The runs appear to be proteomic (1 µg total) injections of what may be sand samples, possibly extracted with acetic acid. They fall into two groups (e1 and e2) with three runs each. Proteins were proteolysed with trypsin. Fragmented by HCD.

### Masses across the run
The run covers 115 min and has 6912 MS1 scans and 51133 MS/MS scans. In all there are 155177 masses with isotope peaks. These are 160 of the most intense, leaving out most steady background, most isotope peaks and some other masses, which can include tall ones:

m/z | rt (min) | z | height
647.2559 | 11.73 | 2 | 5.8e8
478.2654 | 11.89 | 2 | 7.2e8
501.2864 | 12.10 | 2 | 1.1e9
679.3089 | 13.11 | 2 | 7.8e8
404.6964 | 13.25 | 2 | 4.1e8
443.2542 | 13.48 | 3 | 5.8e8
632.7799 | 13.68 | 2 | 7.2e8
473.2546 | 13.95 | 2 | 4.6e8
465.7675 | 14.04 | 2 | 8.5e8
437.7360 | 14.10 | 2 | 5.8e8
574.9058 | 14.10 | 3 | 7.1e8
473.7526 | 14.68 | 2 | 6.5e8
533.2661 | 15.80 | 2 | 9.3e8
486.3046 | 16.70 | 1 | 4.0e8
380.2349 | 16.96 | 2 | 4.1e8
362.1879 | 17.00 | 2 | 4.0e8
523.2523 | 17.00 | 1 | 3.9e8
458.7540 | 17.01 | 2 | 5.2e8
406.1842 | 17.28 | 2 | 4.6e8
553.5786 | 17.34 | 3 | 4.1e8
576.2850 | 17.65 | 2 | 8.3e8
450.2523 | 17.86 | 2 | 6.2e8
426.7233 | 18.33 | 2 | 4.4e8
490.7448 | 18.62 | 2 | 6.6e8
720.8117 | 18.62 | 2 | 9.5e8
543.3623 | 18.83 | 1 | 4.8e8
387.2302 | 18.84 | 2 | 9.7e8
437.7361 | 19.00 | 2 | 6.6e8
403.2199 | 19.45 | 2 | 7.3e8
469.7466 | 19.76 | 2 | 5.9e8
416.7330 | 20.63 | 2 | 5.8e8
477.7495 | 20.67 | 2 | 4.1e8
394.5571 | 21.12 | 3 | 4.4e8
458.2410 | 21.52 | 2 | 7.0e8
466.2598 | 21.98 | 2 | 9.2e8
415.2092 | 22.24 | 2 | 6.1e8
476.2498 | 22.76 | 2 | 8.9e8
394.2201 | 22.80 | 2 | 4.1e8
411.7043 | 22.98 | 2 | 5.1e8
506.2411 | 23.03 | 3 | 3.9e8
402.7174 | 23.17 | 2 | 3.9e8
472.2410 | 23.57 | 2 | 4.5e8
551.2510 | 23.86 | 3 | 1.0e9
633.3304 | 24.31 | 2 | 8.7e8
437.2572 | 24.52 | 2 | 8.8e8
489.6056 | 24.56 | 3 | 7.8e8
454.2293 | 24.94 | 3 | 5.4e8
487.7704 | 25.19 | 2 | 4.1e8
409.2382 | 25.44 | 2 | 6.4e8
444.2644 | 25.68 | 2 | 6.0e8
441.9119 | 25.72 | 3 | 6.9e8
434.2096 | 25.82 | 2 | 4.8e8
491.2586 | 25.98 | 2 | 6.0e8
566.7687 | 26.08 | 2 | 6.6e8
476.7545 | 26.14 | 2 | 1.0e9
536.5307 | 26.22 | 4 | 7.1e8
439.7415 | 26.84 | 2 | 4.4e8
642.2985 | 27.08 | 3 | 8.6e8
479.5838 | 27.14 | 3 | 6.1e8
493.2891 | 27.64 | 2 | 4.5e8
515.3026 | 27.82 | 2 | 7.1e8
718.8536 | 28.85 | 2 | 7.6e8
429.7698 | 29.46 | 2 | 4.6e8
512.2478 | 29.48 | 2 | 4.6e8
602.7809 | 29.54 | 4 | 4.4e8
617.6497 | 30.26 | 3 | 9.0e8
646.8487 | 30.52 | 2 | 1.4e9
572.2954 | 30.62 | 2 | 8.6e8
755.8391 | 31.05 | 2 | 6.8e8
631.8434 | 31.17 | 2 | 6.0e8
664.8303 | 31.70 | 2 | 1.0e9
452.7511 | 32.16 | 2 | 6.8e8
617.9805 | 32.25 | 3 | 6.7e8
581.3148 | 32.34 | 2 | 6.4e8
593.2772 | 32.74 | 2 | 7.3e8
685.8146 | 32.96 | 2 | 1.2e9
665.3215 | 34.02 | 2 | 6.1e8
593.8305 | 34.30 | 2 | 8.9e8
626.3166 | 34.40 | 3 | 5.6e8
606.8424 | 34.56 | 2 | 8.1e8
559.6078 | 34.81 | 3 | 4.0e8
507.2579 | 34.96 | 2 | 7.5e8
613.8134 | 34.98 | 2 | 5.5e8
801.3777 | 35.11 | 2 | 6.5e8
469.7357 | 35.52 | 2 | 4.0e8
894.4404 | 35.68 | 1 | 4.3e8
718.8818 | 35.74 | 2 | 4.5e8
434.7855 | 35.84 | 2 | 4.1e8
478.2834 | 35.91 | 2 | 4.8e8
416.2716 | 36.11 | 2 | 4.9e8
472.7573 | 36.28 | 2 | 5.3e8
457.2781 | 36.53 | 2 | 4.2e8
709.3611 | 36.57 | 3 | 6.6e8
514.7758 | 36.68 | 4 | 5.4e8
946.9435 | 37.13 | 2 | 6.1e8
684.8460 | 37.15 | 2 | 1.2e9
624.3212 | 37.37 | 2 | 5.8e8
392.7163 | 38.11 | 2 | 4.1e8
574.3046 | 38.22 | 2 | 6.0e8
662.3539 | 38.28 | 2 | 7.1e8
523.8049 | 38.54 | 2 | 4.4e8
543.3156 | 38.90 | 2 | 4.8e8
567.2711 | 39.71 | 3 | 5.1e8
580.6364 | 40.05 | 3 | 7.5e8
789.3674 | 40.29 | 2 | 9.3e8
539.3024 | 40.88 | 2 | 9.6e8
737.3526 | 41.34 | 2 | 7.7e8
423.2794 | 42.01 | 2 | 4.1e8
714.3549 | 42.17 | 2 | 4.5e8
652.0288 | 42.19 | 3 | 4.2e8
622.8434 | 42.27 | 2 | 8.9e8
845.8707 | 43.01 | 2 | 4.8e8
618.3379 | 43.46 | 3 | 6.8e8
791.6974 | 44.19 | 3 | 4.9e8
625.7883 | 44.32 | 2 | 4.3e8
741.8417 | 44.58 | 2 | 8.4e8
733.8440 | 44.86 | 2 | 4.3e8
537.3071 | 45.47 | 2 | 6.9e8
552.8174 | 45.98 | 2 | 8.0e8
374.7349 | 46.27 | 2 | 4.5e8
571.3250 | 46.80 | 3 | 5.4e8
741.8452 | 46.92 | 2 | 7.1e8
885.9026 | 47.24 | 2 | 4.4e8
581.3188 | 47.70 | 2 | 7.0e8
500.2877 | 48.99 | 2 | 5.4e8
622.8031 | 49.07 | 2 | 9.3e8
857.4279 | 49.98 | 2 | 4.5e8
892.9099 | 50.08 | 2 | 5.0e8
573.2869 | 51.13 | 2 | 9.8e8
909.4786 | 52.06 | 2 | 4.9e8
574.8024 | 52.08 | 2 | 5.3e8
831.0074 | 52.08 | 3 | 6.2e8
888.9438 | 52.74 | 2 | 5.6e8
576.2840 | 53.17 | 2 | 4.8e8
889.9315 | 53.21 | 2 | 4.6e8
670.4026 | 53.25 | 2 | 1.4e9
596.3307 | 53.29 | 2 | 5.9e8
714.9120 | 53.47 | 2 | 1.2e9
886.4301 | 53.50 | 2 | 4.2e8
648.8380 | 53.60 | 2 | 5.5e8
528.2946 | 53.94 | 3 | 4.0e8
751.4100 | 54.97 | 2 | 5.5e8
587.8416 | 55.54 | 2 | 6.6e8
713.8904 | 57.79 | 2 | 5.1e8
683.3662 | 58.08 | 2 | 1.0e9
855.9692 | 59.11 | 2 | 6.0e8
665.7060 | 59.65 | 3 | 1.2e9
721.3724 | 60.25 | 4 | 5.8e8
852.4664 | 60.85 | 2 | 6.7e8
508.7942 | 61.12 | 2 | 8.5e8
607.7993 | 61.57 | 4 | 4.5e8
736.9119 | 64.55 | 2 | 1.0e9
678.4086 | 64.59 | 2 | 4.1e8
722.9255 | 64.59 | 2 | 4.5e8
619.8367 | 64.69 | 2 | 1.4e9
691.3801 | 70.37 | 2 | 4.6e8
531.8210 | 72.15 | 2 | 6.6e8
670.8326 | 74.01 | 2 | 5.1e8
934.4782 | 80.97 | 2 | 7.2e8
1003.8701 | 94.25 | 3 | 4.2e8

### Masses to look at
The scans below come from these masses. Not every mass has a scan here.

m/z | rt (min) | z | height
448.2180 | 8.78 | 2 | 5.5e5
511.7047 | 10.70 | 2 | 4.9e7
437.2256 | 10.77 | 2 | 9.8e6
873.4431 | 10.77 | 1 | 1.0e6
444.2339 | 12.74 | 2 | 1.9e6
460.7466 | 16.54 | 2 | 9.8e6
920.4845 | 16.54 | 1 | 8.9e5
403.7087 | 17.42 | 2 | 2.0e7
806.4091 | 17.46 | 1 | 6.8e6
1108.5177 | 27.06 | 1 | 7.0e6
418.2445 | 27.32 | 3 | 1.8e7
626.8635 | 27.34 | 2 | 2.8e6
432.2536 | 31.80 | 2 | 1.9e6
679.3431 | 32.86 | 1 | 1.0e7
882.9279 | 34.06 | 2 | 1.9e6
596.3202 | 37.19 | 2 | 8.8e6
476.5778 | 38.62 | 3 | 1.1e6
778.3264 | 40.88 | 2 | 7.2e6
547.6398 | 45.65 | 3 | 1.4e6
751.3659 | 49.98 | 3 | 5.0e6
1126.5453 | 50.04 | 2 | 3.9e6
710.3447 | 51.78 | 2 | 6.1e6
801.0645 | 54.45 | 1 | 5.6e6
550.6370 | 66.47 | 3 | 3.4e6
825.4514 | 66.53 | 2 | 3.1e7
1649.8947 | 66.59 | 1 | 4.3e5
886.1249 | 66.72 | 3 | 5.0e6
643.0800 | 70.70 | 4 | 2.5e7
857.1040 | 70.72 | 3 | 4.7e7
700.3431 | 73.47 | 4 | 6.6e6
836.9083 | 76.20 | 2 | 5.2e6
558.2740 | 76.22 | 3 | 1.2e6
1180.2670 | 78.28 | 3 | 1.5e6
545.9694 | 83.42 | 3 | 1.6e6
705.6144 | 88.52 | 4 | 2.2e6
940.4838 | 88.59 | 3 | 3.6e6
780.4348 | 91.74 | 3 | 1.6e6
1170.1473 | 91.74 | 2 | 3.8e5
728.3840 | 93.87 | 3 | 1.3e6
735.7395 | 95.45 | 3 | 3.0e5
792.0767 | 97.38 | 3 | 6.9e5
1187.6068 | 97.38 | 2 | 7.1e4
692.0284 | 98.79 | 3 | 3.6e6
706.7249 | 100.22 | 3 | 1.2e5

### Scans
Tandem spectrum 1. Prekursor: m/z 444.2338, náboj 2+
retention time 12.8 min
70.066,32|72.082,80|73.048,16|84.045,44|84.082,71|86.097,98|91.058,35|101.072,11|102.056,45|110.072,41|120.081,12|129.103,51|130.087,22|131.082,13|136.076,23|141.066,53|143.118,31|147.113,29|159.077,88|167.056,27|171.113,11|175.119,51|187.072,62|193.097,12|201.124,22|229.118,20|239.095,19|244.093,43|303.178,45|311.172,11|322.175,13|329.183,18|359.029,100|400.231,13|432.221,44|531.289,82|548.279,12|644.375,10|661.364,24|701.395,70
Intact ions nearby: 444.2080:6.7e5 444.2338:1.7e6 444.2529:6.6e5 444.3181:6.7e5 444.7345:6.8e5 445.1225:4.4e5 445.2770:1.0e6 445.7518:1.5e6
Likeliest peptide: GEGLVEQR
Probability: 99%
Lower-ranked matches: -
Assignments: imm V = 72.082 | imm E-H2O = 84.045 | imm L/I = 86.097 | imm Q = 101.072 | imm E = 102.056 | internal GL-CO = 143.118 | a2 = 159.077 | internal GL = 171.113 | y1 = 175.119 | b2 = 187.072 | internal VE-CO = 201.124 | internal VE = 229.118 | b3 = 244.093 | y2 = 303.178 | y3 = 432.221 | y4 = 531.289 | y5 = 644.375 | y6 = 701.395

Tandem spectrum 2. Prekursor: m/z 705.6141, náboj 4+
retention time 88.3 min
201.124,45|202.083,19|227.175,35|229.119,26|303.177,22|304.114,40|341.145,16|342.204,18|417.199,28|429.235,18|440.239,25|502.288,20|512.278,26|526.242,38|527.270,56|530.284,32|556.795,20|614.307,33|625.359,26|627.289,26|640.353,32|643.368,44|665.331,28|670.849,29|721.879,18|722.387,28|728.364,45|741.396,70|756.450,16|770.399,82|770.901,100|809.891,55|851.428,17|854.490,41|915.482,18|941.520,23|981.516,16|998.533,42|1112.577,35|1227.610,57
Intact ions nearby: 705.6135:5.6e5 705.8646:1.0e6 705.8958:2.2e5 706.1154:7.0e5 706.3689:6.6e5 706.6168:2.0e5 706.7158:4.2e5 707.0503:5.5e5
Likeliest peptide: TSDLLLLMSNLYDIDNGSLTLSHQR
Probability: 99%
Lower-ranked matches: -
Assignments: internal SL = 201.124 | internal SN = 202.083 | internal LL = 227.175 | internal DL = 229.119 | y2 = 303.177 | b3 = 304.114 | internal DLL = 342.204 | b4 = 417.199 | internal SDLL = 429.235 | y3 = 440.239 | a5 = 502.288 | b5-H2O = 512.278 | y4 = 527.270 | b5 = 530.284 | y10++ = 556.795 | y11++ = 614.307 | b6-H2O = 625.359 | y5 = 640.353 | b6 = 643.368 | y12++ = 670.849 | y13++ = 728.364 | y6 = 741.396 | b7 = 756.450 | y14++ = 809.891 | y7 = 854.490 | y8 = 941.520 | y9-NH3 = 981.516 | y9 = 998.533 | y10 = 1112.577 | y11 = 1227.610

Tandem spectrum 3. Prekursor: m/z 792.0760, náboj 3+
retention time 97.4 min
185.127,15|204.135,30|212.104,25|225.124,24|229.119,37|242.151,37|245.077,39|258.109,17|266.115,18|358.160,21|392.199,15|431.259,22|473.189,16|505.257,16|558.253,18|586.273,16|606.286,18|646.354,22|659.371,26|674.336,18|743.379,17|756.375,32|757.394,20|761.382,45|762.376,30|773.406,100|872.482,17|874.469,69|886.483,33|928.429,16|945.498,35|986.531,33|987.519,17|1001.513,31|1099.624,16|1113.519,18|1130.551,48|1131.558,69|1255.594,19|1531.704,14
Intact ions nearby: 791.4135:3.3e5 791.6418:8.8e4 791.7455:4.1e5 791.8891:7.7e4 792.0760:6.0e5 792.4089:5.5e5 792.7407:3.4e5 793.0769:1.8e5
Likeliest peptide: NPAPFFVLDEIDAALDNTNIGK
Probability: 90%
Lower-ranked matches: -
Assignments: internal AL = 185.127 | y2 = 204.135 | b2 = 212.104 | internal LD = 229.119 | internal DE = 245.077 | internal DAA = 258.109 | b3-NH3 = 266.115 | internal LDE = 358.160 | internal PFF = 392.199 | y4 = 431.259 | internal DEID = 473.189 | y6 = 646.354 | b6 = 674.336 | y7-H2O = 743.379 | b7-NH3 = 756.375 | y7 = 761.382 | b7 = 773.406 | y8 = 874.469 | b8 = 886.483 | y9 = 945.498 | b9 = 1001.513 | b10-NH3 = 1113.519 | b10 = 1130.551 | y11 = 1131.558

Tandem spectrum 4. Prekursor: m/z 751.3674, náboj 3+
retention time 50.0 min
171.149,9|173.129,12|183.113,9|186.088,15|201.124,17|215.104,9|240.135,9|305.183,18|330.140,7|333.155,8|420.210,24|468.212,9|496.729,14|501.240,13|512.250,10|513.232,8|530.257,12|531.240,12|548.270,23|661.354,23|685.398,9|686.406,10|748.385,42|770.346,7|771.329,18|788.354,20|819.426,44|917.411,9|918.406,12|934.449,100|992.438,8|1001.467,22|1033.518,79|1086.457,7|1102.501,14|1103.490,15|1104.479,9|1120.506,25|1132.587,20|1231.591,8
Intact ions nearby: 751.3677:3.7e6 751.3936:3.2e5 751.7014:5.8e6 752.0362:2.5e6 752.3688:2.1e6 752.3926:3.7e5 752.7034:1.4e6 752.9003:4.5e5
Likeliest peptide: VTGGNTGSNFGQVVDASLQDSAK
Probability: 99%
Lower-ranked matches: -
Assignments: a2 = 173.129 | b2-H2O = 183.113 | internal GQ = 186.088 | b2 = 201.124 | internal VD = 215.104 | b3-H2O = 240.135 | y3 = 305.183 | internal TGGN = 330.140 | internal FGQ = 333.155 | y4 = 420.210 | b6-H2O = 512.250 | b6-NH3 = 513.232 | b6 = 530.257 | y5-NH3 = 531.240 | y5 = 548.270 | y6 = 661.354 | y7 = 748.385 | b9-H2O = 770.346 | b9-NH3 = 771.329 | b9 = 788.354 | y8 = 819.426 | b10-H2O = 917.411 | b10-NH3 = 918.406 | y9 = 934.449 | b11 = 992.438 | y10 = 1033.518 | b12-H2O = 1102.501 | b12 = 1120.506 | y11 = 1132.587

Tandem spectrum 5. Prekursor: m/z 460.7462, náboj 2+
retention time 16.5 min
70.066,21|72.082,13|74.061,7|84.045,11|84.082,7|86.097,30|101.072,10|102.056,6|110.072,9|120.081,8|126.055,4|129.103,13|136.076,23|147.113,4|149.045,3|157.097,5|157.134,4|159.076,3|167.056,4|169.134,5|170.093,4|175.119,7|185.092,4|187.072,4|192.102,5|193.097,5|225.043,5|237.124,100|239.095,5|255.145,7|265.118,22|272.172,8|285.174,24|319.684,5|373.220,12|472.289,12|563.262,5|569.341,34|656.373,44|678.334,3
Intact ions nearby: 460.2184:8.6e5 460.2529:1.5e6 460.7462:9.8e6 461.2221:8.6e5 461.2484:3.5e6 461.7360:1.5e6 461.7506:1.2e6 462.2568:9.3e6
Likeliest peptide: TYSPVTPR
Probability: 99%
Lower-ranked matches: -
Assignments: imm P = 70.066 | imm V = 72.082 | a1 = 74.061 | imm Y = 136.076 | internal SP-CO = 157.097 | y1 = 175.119 | internal SP = 185.092 | a2 = 237.124 | y2-NH3 = 255.145 | b2 = 265.118 | y2 = 272.172 | y5++ = 285.174 | y6-H2O++ = 319.684 | y3 = 373.220 | y4 = 472.289 | y5 = 569.341 | y6 = 656.373

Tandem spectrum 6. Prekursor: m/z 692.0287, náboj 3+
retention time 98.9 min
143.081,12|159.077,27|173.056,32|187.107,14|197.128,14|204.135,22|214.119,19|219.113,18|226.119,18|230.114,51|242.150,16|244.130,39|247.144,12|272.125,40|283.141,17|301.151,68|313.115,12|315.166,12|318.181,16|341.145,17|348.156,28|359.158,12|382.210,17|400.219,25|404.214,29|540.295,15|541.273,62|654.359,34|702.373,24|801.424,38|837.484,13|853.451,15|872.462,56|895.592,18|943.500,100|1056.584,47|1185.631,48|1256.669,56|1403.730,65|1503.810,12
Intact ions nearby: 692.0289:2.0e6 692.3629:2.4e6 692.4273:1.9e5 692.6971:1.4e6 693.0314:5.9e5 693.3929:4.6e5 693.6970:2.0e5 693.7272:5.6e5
Likeliest peptide: DGVSAAAVFAEIAAFLHAEGK
Probability: 99%
Lower-ranked matches: -
Assignments: internal AA = 143.081 | internal SA = 159.077 | b2 = 173.056 | y2-NH3 = 187.107 | y2 = 204.135 | internal AAA = 214.119 | internal FA = 219.113 | internal SAA = 230.114 | internal AAV = 242.150 | a3 = 244.130 | internal VF = 247.144 | b3 = 272.125 | internal SAAA = 301.151 | y3-H2O = 315.166 | internal AVF = 318.181 | b4-H2O = 341.145 | internal FAE = 348.156 | b4 = 359.158 | y4 = 404.214 | y5 = 541.273 | y6 = 654.359 | y13++ = 702.373 | y7 = 801.424 | y8 = 872.462 | y9 = 943.500 | y10 = 1056.584 | y11 = 1185.631 | y12 = 1256.669 | y13 = 1403.730

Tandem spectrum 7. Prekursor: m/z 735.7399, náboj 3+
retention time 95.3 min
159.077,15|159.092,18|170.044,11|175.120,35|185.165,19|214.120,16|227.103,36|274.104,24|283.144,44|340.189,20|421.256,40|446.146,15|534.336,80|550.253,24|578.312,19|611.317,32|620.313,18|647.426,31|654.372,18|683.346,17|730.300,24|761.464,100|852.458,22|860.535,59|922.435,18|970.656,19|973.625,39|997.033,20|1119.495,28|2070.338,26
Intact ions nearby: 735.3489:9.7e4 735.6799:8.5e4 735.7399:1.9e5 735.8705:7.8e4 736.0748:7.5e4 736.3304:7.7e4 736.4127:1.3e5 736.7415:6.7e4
Likeliest peptide: SADYLQQSPELLVNLLFVR
Probability: 99%
Lower-ranked matches: -
Assignments: b2 = 159.077 | y1 = 175.120 | internal VN = 214.120 | internal PE = 227.103 | b3 = 274.104 | internal PEL = 340.189 | y3 = 421.256 | y4 = 534.336 | b5 = 550.253 | y5 = 647.426 | y6 = 761.464 | y7 = 860.535 | y8 = 973.625 | b10 = 1119.495

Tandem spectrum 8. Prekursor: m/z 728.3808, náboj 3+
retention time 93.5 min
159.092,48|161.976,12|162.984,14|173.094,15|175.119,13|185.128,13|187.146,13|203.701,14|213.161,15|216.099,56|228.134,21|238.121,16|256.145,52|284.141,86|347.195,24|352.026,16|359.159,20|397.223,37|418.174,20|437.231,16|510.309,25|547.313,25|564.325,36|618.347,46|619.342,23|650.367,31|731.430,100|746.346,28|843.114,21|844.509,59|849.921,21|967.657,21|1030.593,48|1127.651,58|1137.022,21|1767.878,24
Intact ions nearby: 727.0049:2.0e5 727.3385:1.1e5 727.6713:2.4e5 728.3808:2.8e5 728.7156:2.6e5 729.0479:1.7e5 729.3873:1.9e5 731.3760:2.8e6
Likeliest peptide: TNMATNLYFPWLLASIAEK
Probability: 99%
Lower-ranked matches: -
Assignments: imm W = 159.092 | internal AT = 173.094 | internal LA = 185.128 | b2 = 216.099 | internal NL = 228.134 | internal PW-CO = 256.145 | internal PW = 284.141 | y3 = 347.195 | internal PWL = 397.223 | b4 = 418.174 | internal PWLL = 510.309 | y5 = 547.313 | y10++ = 564.325 | y6 = 618.347 | y7 = 731.430 | b7 = 746.346 | y8 = 844.509 | y9 = 1030.593 | y10 = 1127.651

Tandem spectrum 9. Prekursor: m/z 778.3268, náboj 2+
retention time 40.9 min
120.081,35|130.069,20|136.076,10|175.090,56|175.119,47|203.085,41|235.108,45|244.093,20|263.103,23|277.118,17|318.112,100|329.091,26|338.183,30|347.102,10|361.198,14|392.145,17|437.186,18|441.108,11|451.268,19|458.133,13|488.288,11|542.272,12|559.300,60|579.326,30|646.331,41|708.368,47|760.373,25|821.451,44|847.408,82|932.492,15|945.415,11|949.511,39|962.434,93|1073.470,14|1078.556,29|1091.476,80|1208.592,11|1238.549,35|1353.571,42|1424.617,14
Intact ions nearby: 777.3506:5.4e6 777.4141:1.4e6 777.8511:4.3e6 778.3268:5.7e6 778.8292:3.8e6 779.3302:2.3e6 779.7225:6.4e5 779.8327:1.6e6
Likeliest peptide: MADFEDSNSPTWR
Probability: 99%
Lower-ranked matches: -
Assignments: imm F = 120.081 | a2 = 175.090 | y1 = 175.119 | b2 = 203.085 | internal DF-CO = 235.108 | internal DF = 263.103 | internal FE = 277.118 | b3 = 318.112 | y2 = 361.198 | internal DFE = 392.145 | y4-NH3 = 542.272 | y4 = 559.300 | y5 = 646.331 | y6 = 760.373 | y7 = 847.408 | y8-NH3 = 945.415 | y8 = 962.434 | y9-H2O = 1073.470 | y9 = 1091.476 | y10 = 1238.549 | y11 = 1353.571 | y12 = 1424.617

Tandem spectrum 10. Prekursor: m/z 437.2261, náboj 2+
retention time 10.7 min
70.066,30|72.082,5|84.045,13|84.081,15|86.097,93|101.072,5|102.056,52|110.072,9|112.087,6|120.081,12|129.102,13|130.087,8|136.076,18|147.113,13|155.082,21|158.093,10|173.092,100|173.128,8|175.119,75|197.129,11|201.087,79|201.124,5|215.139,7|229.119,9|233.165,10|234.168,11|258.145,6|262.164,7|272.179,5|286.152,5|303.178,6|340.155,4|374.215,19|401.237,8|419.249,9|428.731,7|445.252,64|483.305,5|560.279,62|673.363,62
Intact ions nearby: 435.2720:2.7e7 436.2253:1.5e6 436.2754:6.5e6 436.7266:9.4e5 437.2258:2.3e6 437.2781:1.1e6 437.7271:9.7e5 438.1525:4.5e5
Likeliest peptide: AELDAAQR
Probability: 99%
Lower-ranked matches: -
Assignments: imm E-H2O = 84.045 | imm L/I = 86.097 | imm Q = 101.072 | imm E = 102.056 | imm R-NH3 = 112.087 | y1-NH3 = 158.093 | a2 = 173.092 | y1 = 175.119 | b2 = 201.087 | internal LD-CO = 201.124 | internal LD = 229.119 | y2-NH3 = 286.152 | y2 = 303.178 | y3 = 374.215 | y4 = 445.252 | y5 = 560.279 | y6 = 673.363

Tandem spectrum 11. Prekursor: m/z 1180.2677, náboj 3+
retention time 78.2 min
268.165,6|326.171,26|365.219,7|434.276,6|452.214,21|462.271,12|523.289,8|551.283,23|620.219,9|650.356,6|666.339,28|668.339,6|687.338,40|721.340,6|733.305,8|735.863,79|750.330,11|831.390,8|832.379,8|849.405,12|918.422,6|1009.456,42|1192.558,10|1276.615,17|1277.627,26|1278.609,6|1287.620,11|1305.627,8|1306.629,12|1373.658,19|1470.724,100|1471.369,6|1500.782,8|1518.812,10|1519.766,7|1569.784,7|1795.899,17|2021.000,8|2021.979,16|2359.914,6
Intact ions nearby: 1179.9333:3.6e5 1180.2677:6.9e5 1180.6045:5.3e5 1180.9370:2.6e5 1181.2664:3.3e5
Likeliest peptide: QTYDELVSQQIIVPQPEVPPPAVPMDYAWAR with an M+1 precursor
Probability: 90%
Lower-ranked matches: -
Assignments: internal PAV = 268.165 | internal PEV = 326.171 | internal PPAV = 365.219 | internal PQPE = 452.214 | internal PPPAV = 462.271 | internal PQPEV = 551.283 | b5-NH3 = 620.219 | y5 = 666.339 | y12++ = 687.338 | b6-NH3 = 733.305 | y13++ = 735.863 | b6 = 750.330 | b7-H2O = 831.390 | b7-NH3 = 832.379 | b7 = 849.405 | b8-H2O = 918.422 | y8 = 1009.456 | b10 = 1192.558 | y11 = 1276.615 | y11 13C = 1277.627 | b11-H2O = 1287.620 | b11 = 1305.627 | b11 13C = 1306.629 | y12 = 1373.658 | y13 = 1470.724 | b13-NH3 = 1500.782 | y14 = 1569.784 | y16 = 1795.899 | y18 = 2021.000

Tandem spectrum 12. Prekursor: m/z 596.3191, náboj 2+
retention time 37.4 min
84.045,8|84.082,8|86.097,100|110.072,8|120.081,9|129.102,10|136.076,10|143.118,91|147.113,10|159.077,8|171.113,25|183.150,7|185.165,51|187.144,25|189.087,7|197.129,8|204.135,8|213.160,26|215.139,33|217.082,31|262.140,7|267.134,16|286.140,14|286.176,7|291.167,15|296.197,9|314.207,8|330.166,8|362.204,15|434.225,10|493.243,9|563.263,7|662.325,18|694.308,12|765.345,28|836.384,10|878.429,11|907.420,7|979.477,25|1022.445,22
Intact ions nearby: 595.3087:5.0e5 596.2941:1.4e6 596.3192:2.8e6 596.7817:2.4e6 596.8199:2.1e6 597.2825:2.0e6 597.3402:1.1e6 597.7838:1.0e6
Likeliest peptide: VLTLAMETADK
Probability: 99%
Lower-ranked matches: -
Assignments: imm E-H2O = 84.045 | imm K-NH3 = 84.082 | imm L/I = 86.097 | y1-H2O = 129.102 | y1 = 147.113 | a2 = 185.165 | internal LT-CO = 187.144 | internal LT-H2O = 197.129 | b2 = 213.160 | internal LT = 215.139 | y2 = 262.140 | internal TLA = 286.176 | b3-H2O = 296.197 | b3 = 314.207 | y4 = 434.225 | y5 = 563.263 | y6 = 694.308 | y7 = 765.345 | y8 = 878.429 | y9 = 979.477
Apparently also in the isolation window: GIDADDLMASGK, charge 2, m/z 596.78; its peaks: b2 = 171.113 | y2 = 204.135 | b3 = 286.140 | y3 = 291.167 | y4 = 362.204 | y5 = 493.243 | y8 = 836.384 | y9 = 907.420 | y10 = 1022.445

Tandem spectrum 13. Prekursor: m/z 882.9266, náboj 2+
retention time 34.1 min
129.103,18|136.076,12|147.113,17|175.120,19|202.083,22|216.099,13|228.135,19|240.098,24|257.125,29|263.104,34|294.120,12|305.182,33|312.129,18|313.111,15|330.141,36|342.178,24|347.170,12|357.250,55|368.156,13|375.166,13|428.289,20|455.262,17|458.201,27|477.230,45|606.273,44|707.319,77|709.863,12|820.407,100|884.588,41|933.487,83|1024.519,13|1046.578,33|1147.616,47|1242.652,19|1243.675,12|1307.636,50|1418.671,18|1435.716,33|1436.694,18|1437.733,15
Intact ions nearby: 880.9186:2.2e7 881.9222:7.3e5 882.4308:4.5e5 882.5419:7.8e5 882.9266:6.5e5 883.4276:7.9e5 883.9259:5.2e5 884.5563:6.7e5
Likeliest peptide: NSQQC(+57.02)TLILTEGDSAK
Probability: 99%
Lower-ranked matches: -
Assignments: y1-H2O = 129.103 | y1 = 147.113 | b2 = 202.083 | internal SQ = 216.099 | internal QQ = 257.125 | y3 = 305.182 | b3-H2O = 312.129 | b3-NH3 = 313.111 | b3 = 330.141 | b4 = 458.201 | y5 = 477.230 | y6 = 606.273 | y7 = 707.319 | y8 = 820.407 | y9 = 933.487 | y10 = 1046.578 | y11 = 1147.616 | y12 = 1307.636 | y13-NH3 = 1418.671 | y13 = 1435.716

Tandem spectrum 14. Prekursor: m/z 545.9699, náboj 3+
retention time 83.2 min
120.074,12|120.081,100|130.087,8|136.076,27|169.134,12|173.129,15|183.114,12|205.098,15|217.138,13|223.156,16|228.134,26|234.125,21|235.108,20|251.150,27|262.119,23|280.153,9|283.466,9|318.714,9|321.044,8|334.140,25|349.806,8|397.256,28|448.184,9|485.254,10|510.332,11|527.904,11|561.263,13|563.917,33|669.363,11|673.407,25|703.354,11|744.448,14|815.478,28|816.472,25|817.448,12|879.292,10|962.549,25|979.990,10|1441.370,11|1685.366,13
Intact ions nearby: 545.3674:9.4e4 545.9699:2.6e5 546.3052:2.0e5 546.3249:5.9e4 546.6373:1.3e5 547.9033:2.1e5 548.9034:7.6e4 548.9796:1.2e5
Likeliest peptide: INFGEIFAAYIHIK
Probability: 99%
Lower-ranked matches: -
Assignments: imm F = 120.081 | y1-NH3 = 130.087 | imm Y = 136.076 | internal FG = 205.098 | internal IH-CO = 223.156 | b2 = 228.134 | internal NF-CO = 234.125 | internal AY = 235.108 | internal IH = 251.150 | internal NF = 262.119 | internal FGE = 334.140 | y3 = 397.256 | internal NFGE = 448.184 | internal AYIH = 485.254 | y4 = 510.332 | b5 = 561.263 | y5 = 673.407 | y6 = 744.448 | y7 = 815.478 | y8 = 962.549

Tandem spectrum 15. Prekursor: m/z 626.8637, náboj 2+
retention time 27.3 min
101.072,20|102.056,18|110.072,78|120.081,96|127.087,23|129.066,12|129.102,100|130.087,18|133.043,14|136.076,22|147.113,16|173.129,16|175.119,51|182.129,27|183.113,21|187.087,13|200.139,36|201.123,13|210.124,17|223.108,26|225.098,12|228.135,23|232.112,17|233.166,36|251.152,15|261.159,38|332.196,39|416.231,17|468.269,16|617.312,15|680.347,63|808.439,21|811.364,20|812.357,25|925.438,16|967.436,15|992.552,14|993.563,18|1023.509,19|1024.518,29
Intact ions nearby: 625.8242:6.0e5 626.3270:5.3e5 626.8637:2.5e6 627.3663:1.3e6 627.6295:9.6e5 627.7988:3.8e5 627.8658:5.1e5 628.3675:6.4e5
Likeliest peptide: FIAIKPDGVHR
Probability: 99%
Lower-ranked matches: -
Assignments: imm H = 110.072 | imm F = 120.081 | y1 = 175.119 | a2 = 233.166 | b2 = 261.159 | b3 = 332.196 | y4 = 468.269 | y6 = 680.347 | y7 = 808.439 | y9 = 992.552

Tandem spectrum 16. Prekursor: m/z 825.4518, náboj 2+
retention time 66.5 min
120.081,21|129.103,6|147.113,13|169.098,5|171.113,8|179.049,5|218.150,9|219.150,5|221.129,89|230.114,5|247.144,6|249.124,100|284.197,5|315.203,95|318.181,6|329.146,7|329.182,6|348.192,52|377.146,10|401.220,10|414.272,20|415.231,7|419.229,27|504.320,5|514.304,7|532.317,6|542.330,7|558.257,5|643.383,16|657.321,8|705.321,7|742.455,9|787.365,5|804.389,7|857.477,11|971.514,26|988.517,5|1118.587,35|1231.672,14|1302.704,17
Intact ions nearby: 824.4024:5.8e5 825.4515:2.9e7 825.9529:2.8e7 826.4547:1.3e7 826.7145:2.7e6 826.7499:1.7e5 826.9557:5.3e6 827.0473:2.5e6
Likeliest peptide: TFVALFNDVTQVPAK
Probability: 99%
Lower-ranked matches: -
Assignments: imm F = 120.081 | y1-H2O = 129.103 | y1 = 147.113 | internal PA = 169.098 | internal VA = 171.113 | y2 = 218.150 | internal FV-CO = 219.150 | a2 = 221.129 | internal TQ = 230.114 | internal FV = 247.144 | b2 = 249.124 | internal VAL = 284.197 | y3 = 315.203 | internal FVA = 318.181 | internal NDV = 329.146 | internal VTQ = 329.182 | b3 = 348.192 | internal FND = 377.146 | b4-H2O = 401.220 | y4 = 414.272 | b4 = 419.229 | a5 = 504.320 | b5-H2O = 514.304 | b5 = 532.317 | y5 = 542.330 | y6 = 643.383 | y8 = 857.477 | y9 = 971.514 | y10 = 1118.587 | y11 = 1231.672 | y12 = 1302.704

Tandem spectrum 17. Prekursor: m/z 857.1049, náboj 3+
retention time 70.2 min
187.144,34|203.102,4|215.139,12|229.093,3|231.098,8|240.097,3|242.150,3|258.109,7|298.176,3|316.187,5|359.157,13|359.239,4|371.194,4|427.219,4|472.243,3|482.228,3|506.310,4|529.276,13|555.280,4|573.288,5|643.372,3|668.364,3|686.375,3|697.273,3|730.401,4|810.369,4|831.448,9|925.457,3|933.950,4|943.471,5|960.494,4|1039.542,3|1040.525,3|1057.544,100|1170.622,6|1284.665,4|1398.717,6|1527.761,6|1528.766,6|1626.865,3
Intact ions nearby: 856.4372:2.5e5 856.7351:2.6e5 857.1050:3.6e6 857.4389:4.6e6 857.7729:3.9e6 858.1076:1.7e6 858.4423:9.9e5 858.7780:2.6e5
Likeliest peptide: TITEQIQEVENNIPETSHFLAR
Probability: 99%
Lower-ranked matches: -
Assignments: a2 = 187.144 | internal TE-CO = 203.102 | b2 = 215.139 | internal NN = 229.093 | internal TE = 231.098 | internal EQ-H2O = 240.097 | internal QI = 242.150 | internal EQ = 258.109 | b3-H2O = 298.176 | b3 = 316.187 | internal TEQ = 359.157 | y3 = 359.239 | internal EQI = 371.194 | b4-H2O = 427.219 | y8-NH3++ = 472.243 | y4 = 506.310 | y9++ = 529.276 | b5-H2O = 555.280 | b5 = 573.288 | y5 = 643.372 | b6-H2O = 668.364 | b6 = 686.375 | y6 = 730.401 | y7 = 831.448 | b8-H2O = 925.457 | y16-NH3++ = 933.950 | b8 = 943.471 | y8 = 960.494 | y9-H2O = 1039.542 | y9-NH3 = 1040.525 | y9 = 1057.544 | y10 = 1170.622 | y11 = 1284.665 | y12 = 1398.717 | y13 = 1527.761 | y13 13C = 1528.766

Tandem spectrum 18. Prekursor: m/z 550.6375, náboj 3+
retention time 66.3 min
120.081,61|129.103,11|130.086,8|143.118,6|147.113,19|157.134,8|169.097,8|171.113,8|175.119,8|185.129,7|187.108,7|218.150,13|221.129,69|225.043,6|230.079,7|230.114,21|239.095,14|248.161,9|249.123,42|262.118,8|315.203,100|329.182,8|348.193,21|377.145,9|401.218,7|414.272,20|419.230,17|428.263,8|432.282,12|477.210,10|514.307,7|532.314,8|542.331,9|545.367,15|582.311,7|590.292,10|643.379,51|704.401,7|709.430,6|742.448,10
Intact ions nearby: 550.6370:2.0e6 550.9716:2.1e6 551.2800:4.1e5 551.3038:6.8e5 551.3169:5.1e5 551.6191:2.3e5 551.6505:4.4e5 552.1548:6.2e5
Same neutral mass as scan 16, at another charge and at about the same time. Recurring here: scan 16's b4, b5, y1, y2, y3, y4, y5 and y6.
Likeliest peptide: TFVALFNDVTQVPAK
Probability: 99%
Lower-ranked matches: -
Assignments: imm F = 120.081 | y1-H2O = 129.103 | y1-NH3 = 130.086 | internal VA-CO = 143.118 | y1 = 147.113 | internal AL-CO = 157.134 | internal PA = 169.097 | internal VA = 171.113 | internal AL = 185.129 | y2 = 218.150 | a2 = 221.129 | internal ND = 230.079 | internal TQ = 230.114 | b2 = 249.123 | internal FN = 262.118 | y3 = 315.203 | internal VTQ = 329.182 | b3 = 348.193 | internal FND = 377.145 | b4-H2O = 401.218 | y4 = 414.272 | b4 = 419.230 | b5-H2O = 514.307 | b5 = 532.314 | y5 = 542.331 | y6 = 643.379 | y7 = 742.448

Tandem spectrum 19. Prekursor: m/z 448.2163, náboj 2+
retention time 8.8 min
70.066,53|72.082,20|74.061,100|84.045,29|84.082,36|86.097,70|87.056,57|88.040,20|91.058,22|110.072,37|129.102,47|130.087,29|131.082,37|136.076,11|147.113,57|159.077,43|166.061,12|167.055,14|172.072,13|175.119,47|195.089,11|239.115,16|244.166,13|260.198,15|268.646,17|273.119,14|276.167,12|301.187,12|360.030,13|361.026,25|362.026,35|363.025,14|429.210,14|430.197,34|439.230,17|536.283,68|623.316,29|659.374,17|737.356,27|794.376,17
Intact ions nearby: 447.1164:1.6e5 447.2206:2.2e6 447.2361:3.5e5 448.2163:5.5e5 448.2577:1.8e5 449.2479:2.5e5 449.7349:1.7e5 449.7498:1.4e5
Likeliest peptide: TGNSPYTR
Probability: 99%
Lower-ranked matches: -
Assignments: imm P = 70.066 | a1 = 74.061 | imm N = 87.056 | a2 = 131.082 | imm Y = 136.076 | b2 = 159.077 | internal GN = 172.072 | y1 = 175.119 | y4++ = 268.646 | b3 = 273.119 | y2 = 276.167 | y3 = 439.230 | y4 = 536.283 | y5 = 623.316 | y6 = 737.356 | y7 = 794.376

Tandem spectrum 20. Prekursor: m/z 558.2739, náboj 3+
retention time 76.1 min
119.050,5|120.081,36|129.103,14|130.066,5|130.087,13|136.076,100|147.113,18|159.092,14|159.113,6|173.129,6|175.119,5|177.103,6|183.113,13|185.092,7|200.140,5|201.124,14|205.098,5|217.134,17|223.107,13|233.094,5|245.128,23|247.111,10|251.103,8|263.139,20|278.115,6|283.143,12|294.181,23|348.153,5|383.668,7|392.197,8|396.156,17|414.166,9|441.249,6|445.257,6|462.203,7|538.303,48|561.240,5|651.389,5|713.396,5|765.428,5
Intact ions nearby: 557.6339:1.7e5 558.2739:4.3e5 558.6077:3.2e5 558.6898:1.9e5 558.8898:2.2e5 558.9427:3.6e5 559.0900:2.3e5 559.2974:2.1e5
Likeliest peptide: YSYFPSYNIPFFK
Probability: 99%
Lower-ranked matches: -
Assignments: imm F = 120.081 | y1-H2O = 129.103 | y1-NH3 = 130.087 | imm Y = 136.076 | y1 = 147.113 | internal PS = 185.092 | internal FP-CO = 217.134 | a2 = 223.107 | b2-H2O = 233.094 | internal FP = 245.128 | b2 = 251.103 | internal YN = 278.115 | y2 = 294.181 | internal PSY = 348.153 | internal PFF = 392.197 | b3-H2O = 396.156 | b3 = 414.166 | y3 = 441.249 | y4 = 538.303 | b4 = 561.240 | y5 = 651.389 | y6 = 765.428

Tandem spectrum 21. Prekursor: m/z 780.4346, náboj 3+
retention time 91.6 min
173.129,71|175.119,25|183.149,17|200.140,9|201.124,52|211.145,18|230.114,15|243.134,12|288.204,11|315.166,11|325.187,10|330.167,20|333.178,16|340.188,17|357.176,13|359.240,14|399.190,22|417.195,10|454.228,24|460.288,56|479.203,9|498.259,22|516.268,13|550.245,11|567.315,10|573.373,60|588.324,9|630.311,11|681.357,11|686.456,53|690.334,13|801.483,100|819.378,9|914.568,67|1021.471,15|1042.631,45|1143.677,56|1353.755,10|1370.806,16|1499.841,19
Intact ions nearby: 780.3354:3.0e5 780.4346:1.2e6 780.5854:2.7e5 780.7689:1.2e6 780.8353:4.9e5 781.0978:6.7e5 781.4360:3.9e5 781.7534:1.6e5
Likeliest peptide: SLESVNPLENLTQLDILTAIR
Probability: 99%
Lower-ranked matches: -
Assignments: a2 = 173.129 | y1 = 175.119 | internal PL-CO = 183.149 | b2 = 201.124 | internal PL = 211.145 | internal TQ = 230.114 | internal LE = 243.134 | y2 = 288.204 | internal NPL = 325.187 | b3 = 330.167 | internal PLE = 340.188 | internal LEN = 357.176 | y3 = 359.240 | b4-H2O = 399.190 | b4 = 417.195 | internal NPLE = 454.228 | y4 = 460.288 | b5-H2O = 498.259 | b5 = 516.268 | internal PLENL = 567.315 | y5 = 573.373 | b6 = 630.311 | y6 = 686.456 | y7 = 801.483 | y8 = 914.568 | y9 = 1042.631 | y10 = 1143.677 | y12 = 1370.806 | y13 = 1499.841

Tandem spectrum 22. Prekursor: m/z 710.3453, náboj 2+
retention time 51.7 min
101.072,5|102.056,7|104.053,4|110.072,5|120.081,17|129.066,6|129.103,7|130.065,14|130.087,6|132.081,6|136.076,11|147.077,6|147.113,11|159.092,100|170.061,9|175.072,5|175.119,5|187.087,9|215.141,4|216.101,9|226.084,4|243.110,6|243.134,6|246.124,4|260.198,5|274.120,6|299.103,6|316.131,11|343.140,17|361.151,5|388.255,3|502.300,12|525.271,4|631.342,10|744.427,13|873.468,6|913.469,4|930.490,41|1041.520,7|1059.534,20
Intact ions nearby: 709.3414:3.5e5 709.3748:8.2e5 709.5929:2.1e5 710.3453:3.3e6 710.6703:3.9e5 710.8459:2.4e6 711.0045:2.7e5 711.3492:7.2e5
Likeliest peptide: SSWEGELENQLK
Probability: 99%
Lower-ranked matches: -
Assignments: imm Q = 101.072 | imm E = 102.056 | y1-H2O = 129.103 | y1-NH3 = 130.087 | a2 = 147.077 | y1 = 147.113 | imm W = 159.092 | b2 = 175.072 | internal EL-CO = 215.141 | internal NQ = 243.110 | internal EL = 243.134 | internal SW-CO = 246.124 | y2 = 260.198 | internal SW = 274.120 | internal WE = 316.131 | b3-H2O = 343.140 | b3 = 361.151 | y3 = 388.255 | y4 = 502.300 | y5 = 631.342 | y6 = 744.427 | y7 = 873.468 | y8-NH3 = 913.469 | y8 = 930.490 | y9-H2O = 1041.520 | y9 = 1059.534

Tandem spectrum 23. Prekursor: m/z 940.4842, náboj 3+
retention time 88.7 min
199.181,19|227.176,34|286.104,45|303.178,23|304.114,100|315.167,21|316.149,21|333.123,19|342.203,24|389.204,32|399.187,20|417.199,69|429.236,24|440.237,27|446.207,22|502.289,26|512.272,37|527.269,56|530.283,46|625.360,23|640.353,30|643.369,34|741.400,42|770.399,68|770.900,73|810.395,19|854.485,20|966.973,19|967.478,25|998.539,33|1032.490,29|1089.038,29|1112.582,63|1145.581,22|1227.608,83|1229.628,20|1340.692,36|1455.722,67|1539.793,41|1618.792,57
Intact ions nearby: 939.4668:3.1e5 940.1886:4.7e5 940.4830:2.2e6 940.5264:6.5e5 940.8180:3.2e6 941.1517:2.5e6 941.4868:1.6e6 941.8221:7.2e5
Same neutral mass as scan 2, in a different charge state and at about the same time. Shared peaks include that scan's y3, y4, y5, y6, y7, y9, y10 and y11.
Likeliest peptide: TSDLLLLMSNLYDIDNGSLTLSHQR
Probability: 99%
Lower-ranked matches: -
Assignments: internal LL-CO = 199.181 | internal LL = 227.176 | b3-H2O = 286.104 | y2 = 303.178 | b3 = 304.114 | internal SNL = 315.167 | internal SDL = 316.149 | internal MSN = 333.123 | internal DLL = 342.203 | a4 = 389.204 | b4-H2O = 399.187 | b4 = 417.199 | internal SDLL = 429.236 | y3 = 440.237 | internal LMSN = 446.207 | a5 = 502.289 | b5-H2O = 512.272 | y4 = 527.269 | b5 = 530.283 | b6-H2O = 625.360 | y5 = 640.353 | b6 = 643.369 | y6 = 741.400 | y7 = 854.485 | y17++ = 966.973 | y17++ 13C = 967.478 | y9 = 998.539 | y18++ = 1032.490 | y19++ = 1089.038 | y10 = 1112.582 | y20++ = 1145.581 | y11 = 1227.608 | y12 = 1340.692 | y13 = 1455.722 | y14 = 1618.792

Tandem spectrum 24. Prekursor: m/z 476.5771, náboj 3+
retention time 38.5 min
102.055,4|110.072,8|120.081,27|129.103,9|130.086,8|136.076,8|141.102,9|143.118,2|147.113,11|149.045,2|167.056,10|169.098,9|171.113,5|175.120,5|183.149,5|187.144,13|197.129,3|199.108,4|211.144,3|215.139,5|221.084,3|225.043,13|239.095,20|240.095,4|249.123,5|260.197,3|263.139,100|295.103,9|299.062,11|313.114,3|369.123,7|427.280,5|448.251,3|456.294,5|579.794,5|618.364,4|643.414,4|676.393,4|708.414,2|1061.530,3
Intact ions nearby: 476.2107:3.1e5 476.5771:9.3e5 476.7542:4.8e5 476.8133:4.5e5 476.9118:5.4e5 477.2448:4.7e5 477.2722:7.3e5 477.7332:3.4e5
Likeliest peptide: APTPAEDLSHYVK
Probability: 90%
Lower-ranked matches: -
Assignments: imm E = 102.055 | imm H = 110.072 | y1-H2O = 129.103 | y1-NH3 = 130.086 | imm Y = 136.076 | a2 = 141.102 | y1 = 147.113 | b2 = 169.098 | y10++ = 579.794 | y9 = 1061.530

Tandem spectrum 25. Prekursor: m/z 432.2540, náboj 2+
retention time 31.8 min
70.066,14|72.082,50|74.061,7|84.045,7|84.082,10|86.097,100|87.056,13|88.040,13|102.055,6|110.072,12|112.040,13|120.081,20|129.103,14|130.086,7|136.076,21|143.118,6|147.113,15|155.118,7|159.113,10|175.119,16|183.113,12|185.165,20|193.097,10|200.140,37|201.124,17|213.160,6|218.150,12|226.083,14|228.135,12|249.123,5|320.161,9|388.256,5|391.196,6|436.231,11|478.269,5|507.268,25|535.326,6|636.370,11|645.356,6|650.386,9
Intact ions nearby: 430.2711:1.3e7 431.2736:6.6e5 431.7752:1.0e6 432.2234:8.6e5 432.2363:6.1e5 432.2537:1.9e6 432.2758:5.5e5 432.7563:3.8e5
Likeliest peptide: NLTFAVAK
Probability: 99%
Lower-ranked matches: -
Assignments: imm V = 72.082 | imm T = 74.061 | imm K-NH3 = 84.082 | imm L/I = 86.097 | a1 = 87.056 | imm F = 120.081 | y1-H2O = 129.103 | y1-NH3 = 130.086 | y1 = 147.113 | a2 = 200.140 | y2-NH3 = 201.124 | y2 = 218.150 | b2 = 228.135 | internal TF = 249.123 | internal TFA = 320.161 | y4 = 388.256 | y5 = 535.326 | y6 = 636.370

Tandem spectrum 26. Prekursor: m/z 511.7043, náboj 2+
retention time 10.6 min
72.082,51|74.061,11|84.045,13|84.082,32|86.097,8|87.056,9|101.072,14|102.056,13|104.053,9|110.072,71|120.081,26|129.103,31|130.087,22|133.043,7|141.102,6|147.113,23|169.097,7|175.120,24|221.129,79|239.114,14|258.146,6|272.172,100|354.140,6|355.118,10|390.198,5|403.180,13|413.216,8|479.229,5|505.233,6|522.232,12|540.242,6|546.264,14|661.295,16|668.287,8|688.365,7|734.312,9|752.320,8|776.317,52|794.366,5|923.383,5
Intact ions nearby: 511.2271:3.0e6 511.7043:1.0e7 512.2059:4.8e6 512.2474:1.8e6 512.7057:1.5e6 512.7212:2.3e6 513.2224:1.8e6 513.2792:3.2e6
Likeliest peptide: C(+57.02)GHYDNEK
Probability: 99%
Lower-ranked matches: -
Assignments: imm E-H2O = 84.045 | imm K-NH3 = 84.082 | imm N = 87.056 | imm E = 102.056 | imm H = 110.072 | y1-H2O = 129.103 | y1-NH3 = 130.087 | a1 = 133.043 | y1 = 147.113 | y2-H2O = 258.146 | b3 = 355.118 | y3 = 390.198 | y6++ = 403.180 | y4 = 505.233 | y5 = 668.287

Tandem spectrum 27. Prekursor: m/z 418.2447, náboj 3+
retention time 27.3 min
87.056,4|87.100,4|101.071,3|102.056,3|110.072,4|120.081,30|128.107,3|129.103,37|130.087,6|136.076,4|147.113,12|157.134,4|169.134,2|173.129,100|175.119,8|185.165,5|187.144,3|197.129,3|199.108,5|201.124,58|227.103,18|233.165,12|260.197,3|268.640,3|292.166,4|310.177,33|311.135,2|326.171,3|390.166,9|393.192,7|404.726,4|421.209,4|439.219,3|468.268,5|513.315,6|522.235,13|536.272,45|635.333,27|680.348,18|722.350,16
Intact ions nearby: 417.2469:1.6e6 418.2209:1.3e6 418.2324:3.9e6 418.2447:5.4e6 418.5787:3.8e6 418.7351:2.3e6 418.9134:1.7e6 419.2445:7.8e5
The same neutral mass as scan 15, in a different charge state and at about the same time. The peaks in common include that scan's y1, y4 and y6.
Likeliest peptide: FIAIKPDGVHR
Probability: 60%
Lower-ranked matches: -
Assignments: imm H = 110.072 | imm F = 120.081 | y1 = 175.119 | a2 = 233.165 | y7++ = 404.726 | y4 = 468.268 | y6 = 680.348

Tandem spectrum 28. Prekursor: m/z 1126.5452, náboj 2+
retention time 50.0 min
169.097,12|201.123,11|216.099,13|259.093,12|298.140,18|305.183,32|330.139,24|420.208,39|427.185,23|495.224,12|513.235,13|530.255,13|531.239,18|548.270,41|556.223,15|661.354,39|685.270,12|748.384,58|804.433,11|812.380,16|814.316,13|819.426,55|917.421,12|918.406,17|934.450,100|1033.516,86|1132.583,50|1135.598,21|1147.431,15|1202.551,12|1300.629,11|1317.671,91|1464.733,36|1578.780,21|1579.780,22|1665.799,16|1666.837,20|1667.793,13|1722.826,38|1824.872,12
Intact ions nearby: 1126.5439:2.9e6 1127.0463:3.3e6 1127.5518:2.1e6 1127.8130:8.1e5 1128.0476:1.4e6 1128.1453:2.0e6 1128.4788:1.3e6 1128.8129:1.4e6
Same neutral mass as scan 4, at another charge and at about the same time. Shared peaks include that scan's y4, y5, y6, y7, y8, y9, y10 and y11.
Likeliest peptide: VTGGNTGSNFGQVVDASLQDSAK
Probability: 99%
Lower-ranked matches: -
Assignments: b2 = 201.123 | internal NT = 216.099 | y3 = 305.183 | internal TGGN = 330.139 | y4 = 420.208 | b6-NH3 = 513.235 | b6 = 530.255 | y5-NH3 = 531.239 | y5 = 548.270 | y6 = 661.354 | y7 = 748.384 | y8 = 819.426 | b10-H2O = 917.421 | b10-NH3 = 918.406 | y9 = 934.450 | y10 = 1033.516 | y11 = 1132.583 | b13-NH3 = 1202.551 | b14-H2O = 1300.629 | y13 = 1317.671 | y14 = 1464.733 | y15 = 1578.780 | y15 13C = 1579.780 | y16 = 1665.799 | y17 = 1722.826

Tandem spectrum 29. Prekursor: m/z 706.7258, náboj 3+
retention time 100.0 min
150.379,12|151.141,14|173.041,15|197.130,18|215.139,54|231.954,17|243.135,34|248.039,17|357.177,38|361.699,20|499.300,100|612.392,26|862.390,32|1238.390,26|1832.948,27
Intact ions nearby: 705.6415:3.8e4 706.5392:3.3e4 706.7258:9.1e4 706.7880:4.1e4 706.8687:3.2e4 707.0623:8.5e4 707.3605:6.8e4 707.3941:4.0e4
Likeliest peptide: ELLENWLQMVLHIPINR
Probability: 60%
Lower-ranked matches: -
Assignments: a2 = 215.139 | b2 = 243.135 | internal LEN = 357.177 | y4 = 499.300 | y5 = 612.392

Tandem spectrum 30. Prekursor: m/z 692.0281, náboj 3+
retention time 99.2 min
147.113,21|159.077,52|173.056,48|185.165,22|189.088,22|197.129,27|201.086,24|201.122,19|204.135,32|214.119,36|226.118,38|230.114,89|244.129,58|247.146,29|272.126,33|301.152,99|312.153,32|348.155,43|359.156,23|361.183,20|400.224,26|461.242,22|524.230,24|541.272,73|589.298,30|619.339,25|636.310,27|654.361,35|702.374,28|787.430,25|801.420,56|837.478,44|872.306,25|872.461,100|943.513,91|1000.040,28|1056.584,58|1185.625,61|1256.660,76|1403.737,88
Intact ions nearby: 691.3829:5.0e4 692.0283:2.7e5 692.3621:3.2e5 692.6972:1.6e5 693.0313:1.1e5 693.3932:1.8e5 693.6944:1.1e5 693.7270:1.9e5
The same precursor as scan 6 and at about the same time. Shared peaks include scan 6's y7, y8, y9, y10, y11, y12, y13 and y13++.
Likeliest peptide: DGVSAAAVFAEIAAFLHAEGK
Probability: 99%
Lower-ranked matches: -
Assignments: y1 = 147.113 | internal SA = 159.077 | b2 = 173.056 | internal AE = 201.086 | y2 = 204.135 | internal AAA = 214.119 | internal SAA = 230.114 | a3 = 244.129 | internal VF = 247.146 | b3 = 272.126 | internal SAAA = 301.152 | internal FAE = 348.155 | b4 = 359.156 | internal FAEI = 461.242 | y5 = 541.272 | y6 = 654.361 | y13++ = 702.374 | y15++ = 787.430 | y7 = 801.420 | y8 = 872.461 | y9 = 943.513 | y10 = 1056.584 | y11 = 1185.625 | y12 = 1256.660 | y13 = 1403.737

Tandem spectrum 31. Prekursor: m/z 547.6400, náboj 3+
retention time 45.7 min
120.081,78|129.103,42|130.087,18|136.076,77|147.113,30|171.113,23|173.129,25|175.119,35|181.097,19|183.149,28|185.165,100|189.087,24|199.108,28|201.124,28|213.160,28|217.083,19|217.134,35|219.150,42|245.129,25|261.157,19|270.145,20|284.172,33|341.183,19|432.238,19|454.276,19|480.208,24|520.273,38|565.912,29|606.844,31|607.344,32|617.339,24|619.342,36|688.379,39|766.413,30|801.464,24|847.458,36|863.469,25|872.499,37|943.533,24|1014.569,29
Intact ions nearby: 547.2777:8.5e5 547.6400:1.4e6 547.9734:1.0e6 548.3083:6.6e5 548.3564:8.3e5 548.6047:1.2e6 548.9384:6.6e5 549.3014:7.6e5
Likeliest peptide: VISEPTAAALAYGLHK
Probability: 99%
Lower-ranked matches: -
Assignments: y1-H2O = 129.103 | y1-NH3 = 130.087 | imm Y = 136.076 | y1 = 147.113 | a2 = 185.165 | b2 = 213.160 | internal PTA = 270.145 | y2 = 284.172 | internal PTAA = 341.183 | y4 = 454.276 | y12++ = 606.844 | y12++ 13C = 607.344 | y5 = 617.339 | y6 = 688.379 | y7 = 801.464 | y8 = 872.499 | y9 = 943.533 | y10 = 1014.569

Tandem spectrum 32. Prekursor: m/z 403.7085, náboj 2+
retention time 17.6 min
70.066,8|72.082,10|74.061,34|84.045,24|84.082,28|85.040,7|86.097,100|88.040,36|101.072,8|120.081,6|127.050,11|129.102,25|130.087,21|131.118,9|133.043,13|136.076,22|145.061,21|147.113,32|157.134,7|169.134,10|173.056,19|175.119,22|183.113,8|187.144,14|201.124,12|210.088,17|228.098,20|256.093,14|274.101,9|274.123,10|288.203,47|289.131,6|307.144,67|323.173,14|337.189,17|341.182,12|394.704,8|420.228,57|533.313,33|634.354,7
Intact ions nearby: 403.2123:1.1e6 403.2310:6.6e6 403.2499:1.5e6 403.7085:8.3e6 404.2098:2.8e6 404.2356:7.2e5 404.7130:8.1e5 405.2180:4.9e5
Likeliest peptide: DGTLLC(+57.02)K
Probability: 99%
Lower-ranked matches: -
Assignments: imm T = 74.061 | imm K-NH3 = 84.082 | imm L/I = 86.097 | a1 = 88.040 | y1-H2O = 129.102 | y1-NH3 = 130.087 | imm C(cam) = 133.043 | a2 = 145.061 | y1 = 147.113 | b2 = 173.056 | b3-H2O = 256.093 | b3 = 274.101 | internal LC(+57.02) = 274.123 | y2-H2O = 289.131 | y2 = 307.144 | y6-H2O++ = 337.189 | p-H2O++ = 394.704 | y3 = 420.228 | y4 = 533.313 | y5 = 634.354

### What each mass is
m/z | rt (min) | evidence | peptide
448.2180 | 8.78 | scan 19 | TGNSPYTR
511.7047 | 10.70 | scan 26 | C(+57.02)GHYDNEK
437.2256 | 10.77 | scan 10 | AELDAAQR
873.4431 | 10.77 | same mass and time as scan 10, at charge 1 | AELDAAQR
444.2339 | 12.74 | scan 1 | GEGLVEQR
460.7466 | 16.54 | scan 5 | TYSPVTPR
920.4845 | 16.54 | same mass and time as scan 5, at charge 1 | TYSPVTPR
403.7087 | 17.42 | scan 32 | DGTLLC(+57.02)K
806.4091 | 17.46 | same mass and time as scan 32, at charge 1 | DGTLLC(+57.02)K
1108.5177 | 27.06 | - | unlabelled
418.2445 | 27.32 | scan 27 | FIAIKPDGVHR (uncertain)
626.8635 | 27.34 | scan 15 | FIAIKPDGVHR
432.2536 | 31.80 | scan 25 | NLTFAVAK
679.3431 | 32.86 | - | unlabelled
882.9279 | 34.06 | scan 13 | NSQQC(+57.02)TLILTEGDSAK
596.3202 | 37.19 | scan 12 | VLTLAMETADK
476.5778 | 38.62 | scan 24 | APTPAEDLSHYVK
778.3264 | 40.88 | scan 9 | MADFEDSNSPTWR
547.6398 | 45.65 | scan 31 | VISEPTAAALAYGLHK
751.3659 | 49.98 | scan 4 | VTGGNTGSNFGQVVDASLQDSAK
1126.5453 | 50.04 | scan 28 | VTGGNTGSNFGQVVDASLQDSAK
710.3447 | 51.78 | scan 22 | SSWEGELENQLK
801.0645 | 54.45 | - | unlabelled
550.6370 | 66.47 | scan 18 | TFVALFNDVTQVPAK
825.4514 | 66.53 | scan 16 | TFVALFNDVTQVPAK
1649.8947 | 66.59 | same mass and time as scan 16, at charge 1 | TFVALFNDVTQVPAK
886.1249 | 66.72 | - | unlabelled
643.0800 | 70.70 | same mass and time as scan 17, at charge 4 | TITEQIQEVENNIPETSHFLAR
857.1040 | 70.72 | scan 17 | TITEQIQEVENNIPETSHFLAR
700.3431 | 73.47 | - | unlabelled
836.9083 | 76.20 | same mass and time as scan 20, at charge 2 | YSYFPSYNIPFFK
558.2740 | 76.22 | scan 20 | YSYFPSYNIPFFK
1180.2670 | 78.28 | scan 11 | QTYDELVSQQIIVPQPEVPPPAVPMDYAWAR with an M+1 precursor
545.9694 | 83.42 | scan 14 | INFGEIFAAYIHIK
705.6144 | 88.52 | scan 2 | TSDLLLLMSNLYDIDNGSLTLSHQR
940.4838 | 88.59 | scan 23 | TSDLLLLMSNLYDIDNGSLTLSHQR
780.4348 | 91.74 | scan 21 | SLESVNPLENLTQLDILTAIR
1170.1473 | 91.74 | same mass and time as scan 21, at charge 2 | SLESVNPLENLTQLDILTAIR
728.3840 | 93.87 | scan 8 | TNMATNLYFPWLLASIAEK
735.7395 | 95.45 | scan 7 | SADYLQQSPELLVNLLFVR
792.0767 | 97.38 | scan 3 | NPAPFFVLDEIDAALDNTNIGK
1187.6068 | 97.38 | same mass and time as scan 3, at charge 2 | NPAPFFVLDEIDAALDNTNIGK
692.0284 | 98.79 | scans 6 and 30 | DGVSAAAVFAEIAAFLHAEGK
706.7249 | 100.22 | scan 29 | ELLENWLQMVLHIPINR (uncertain)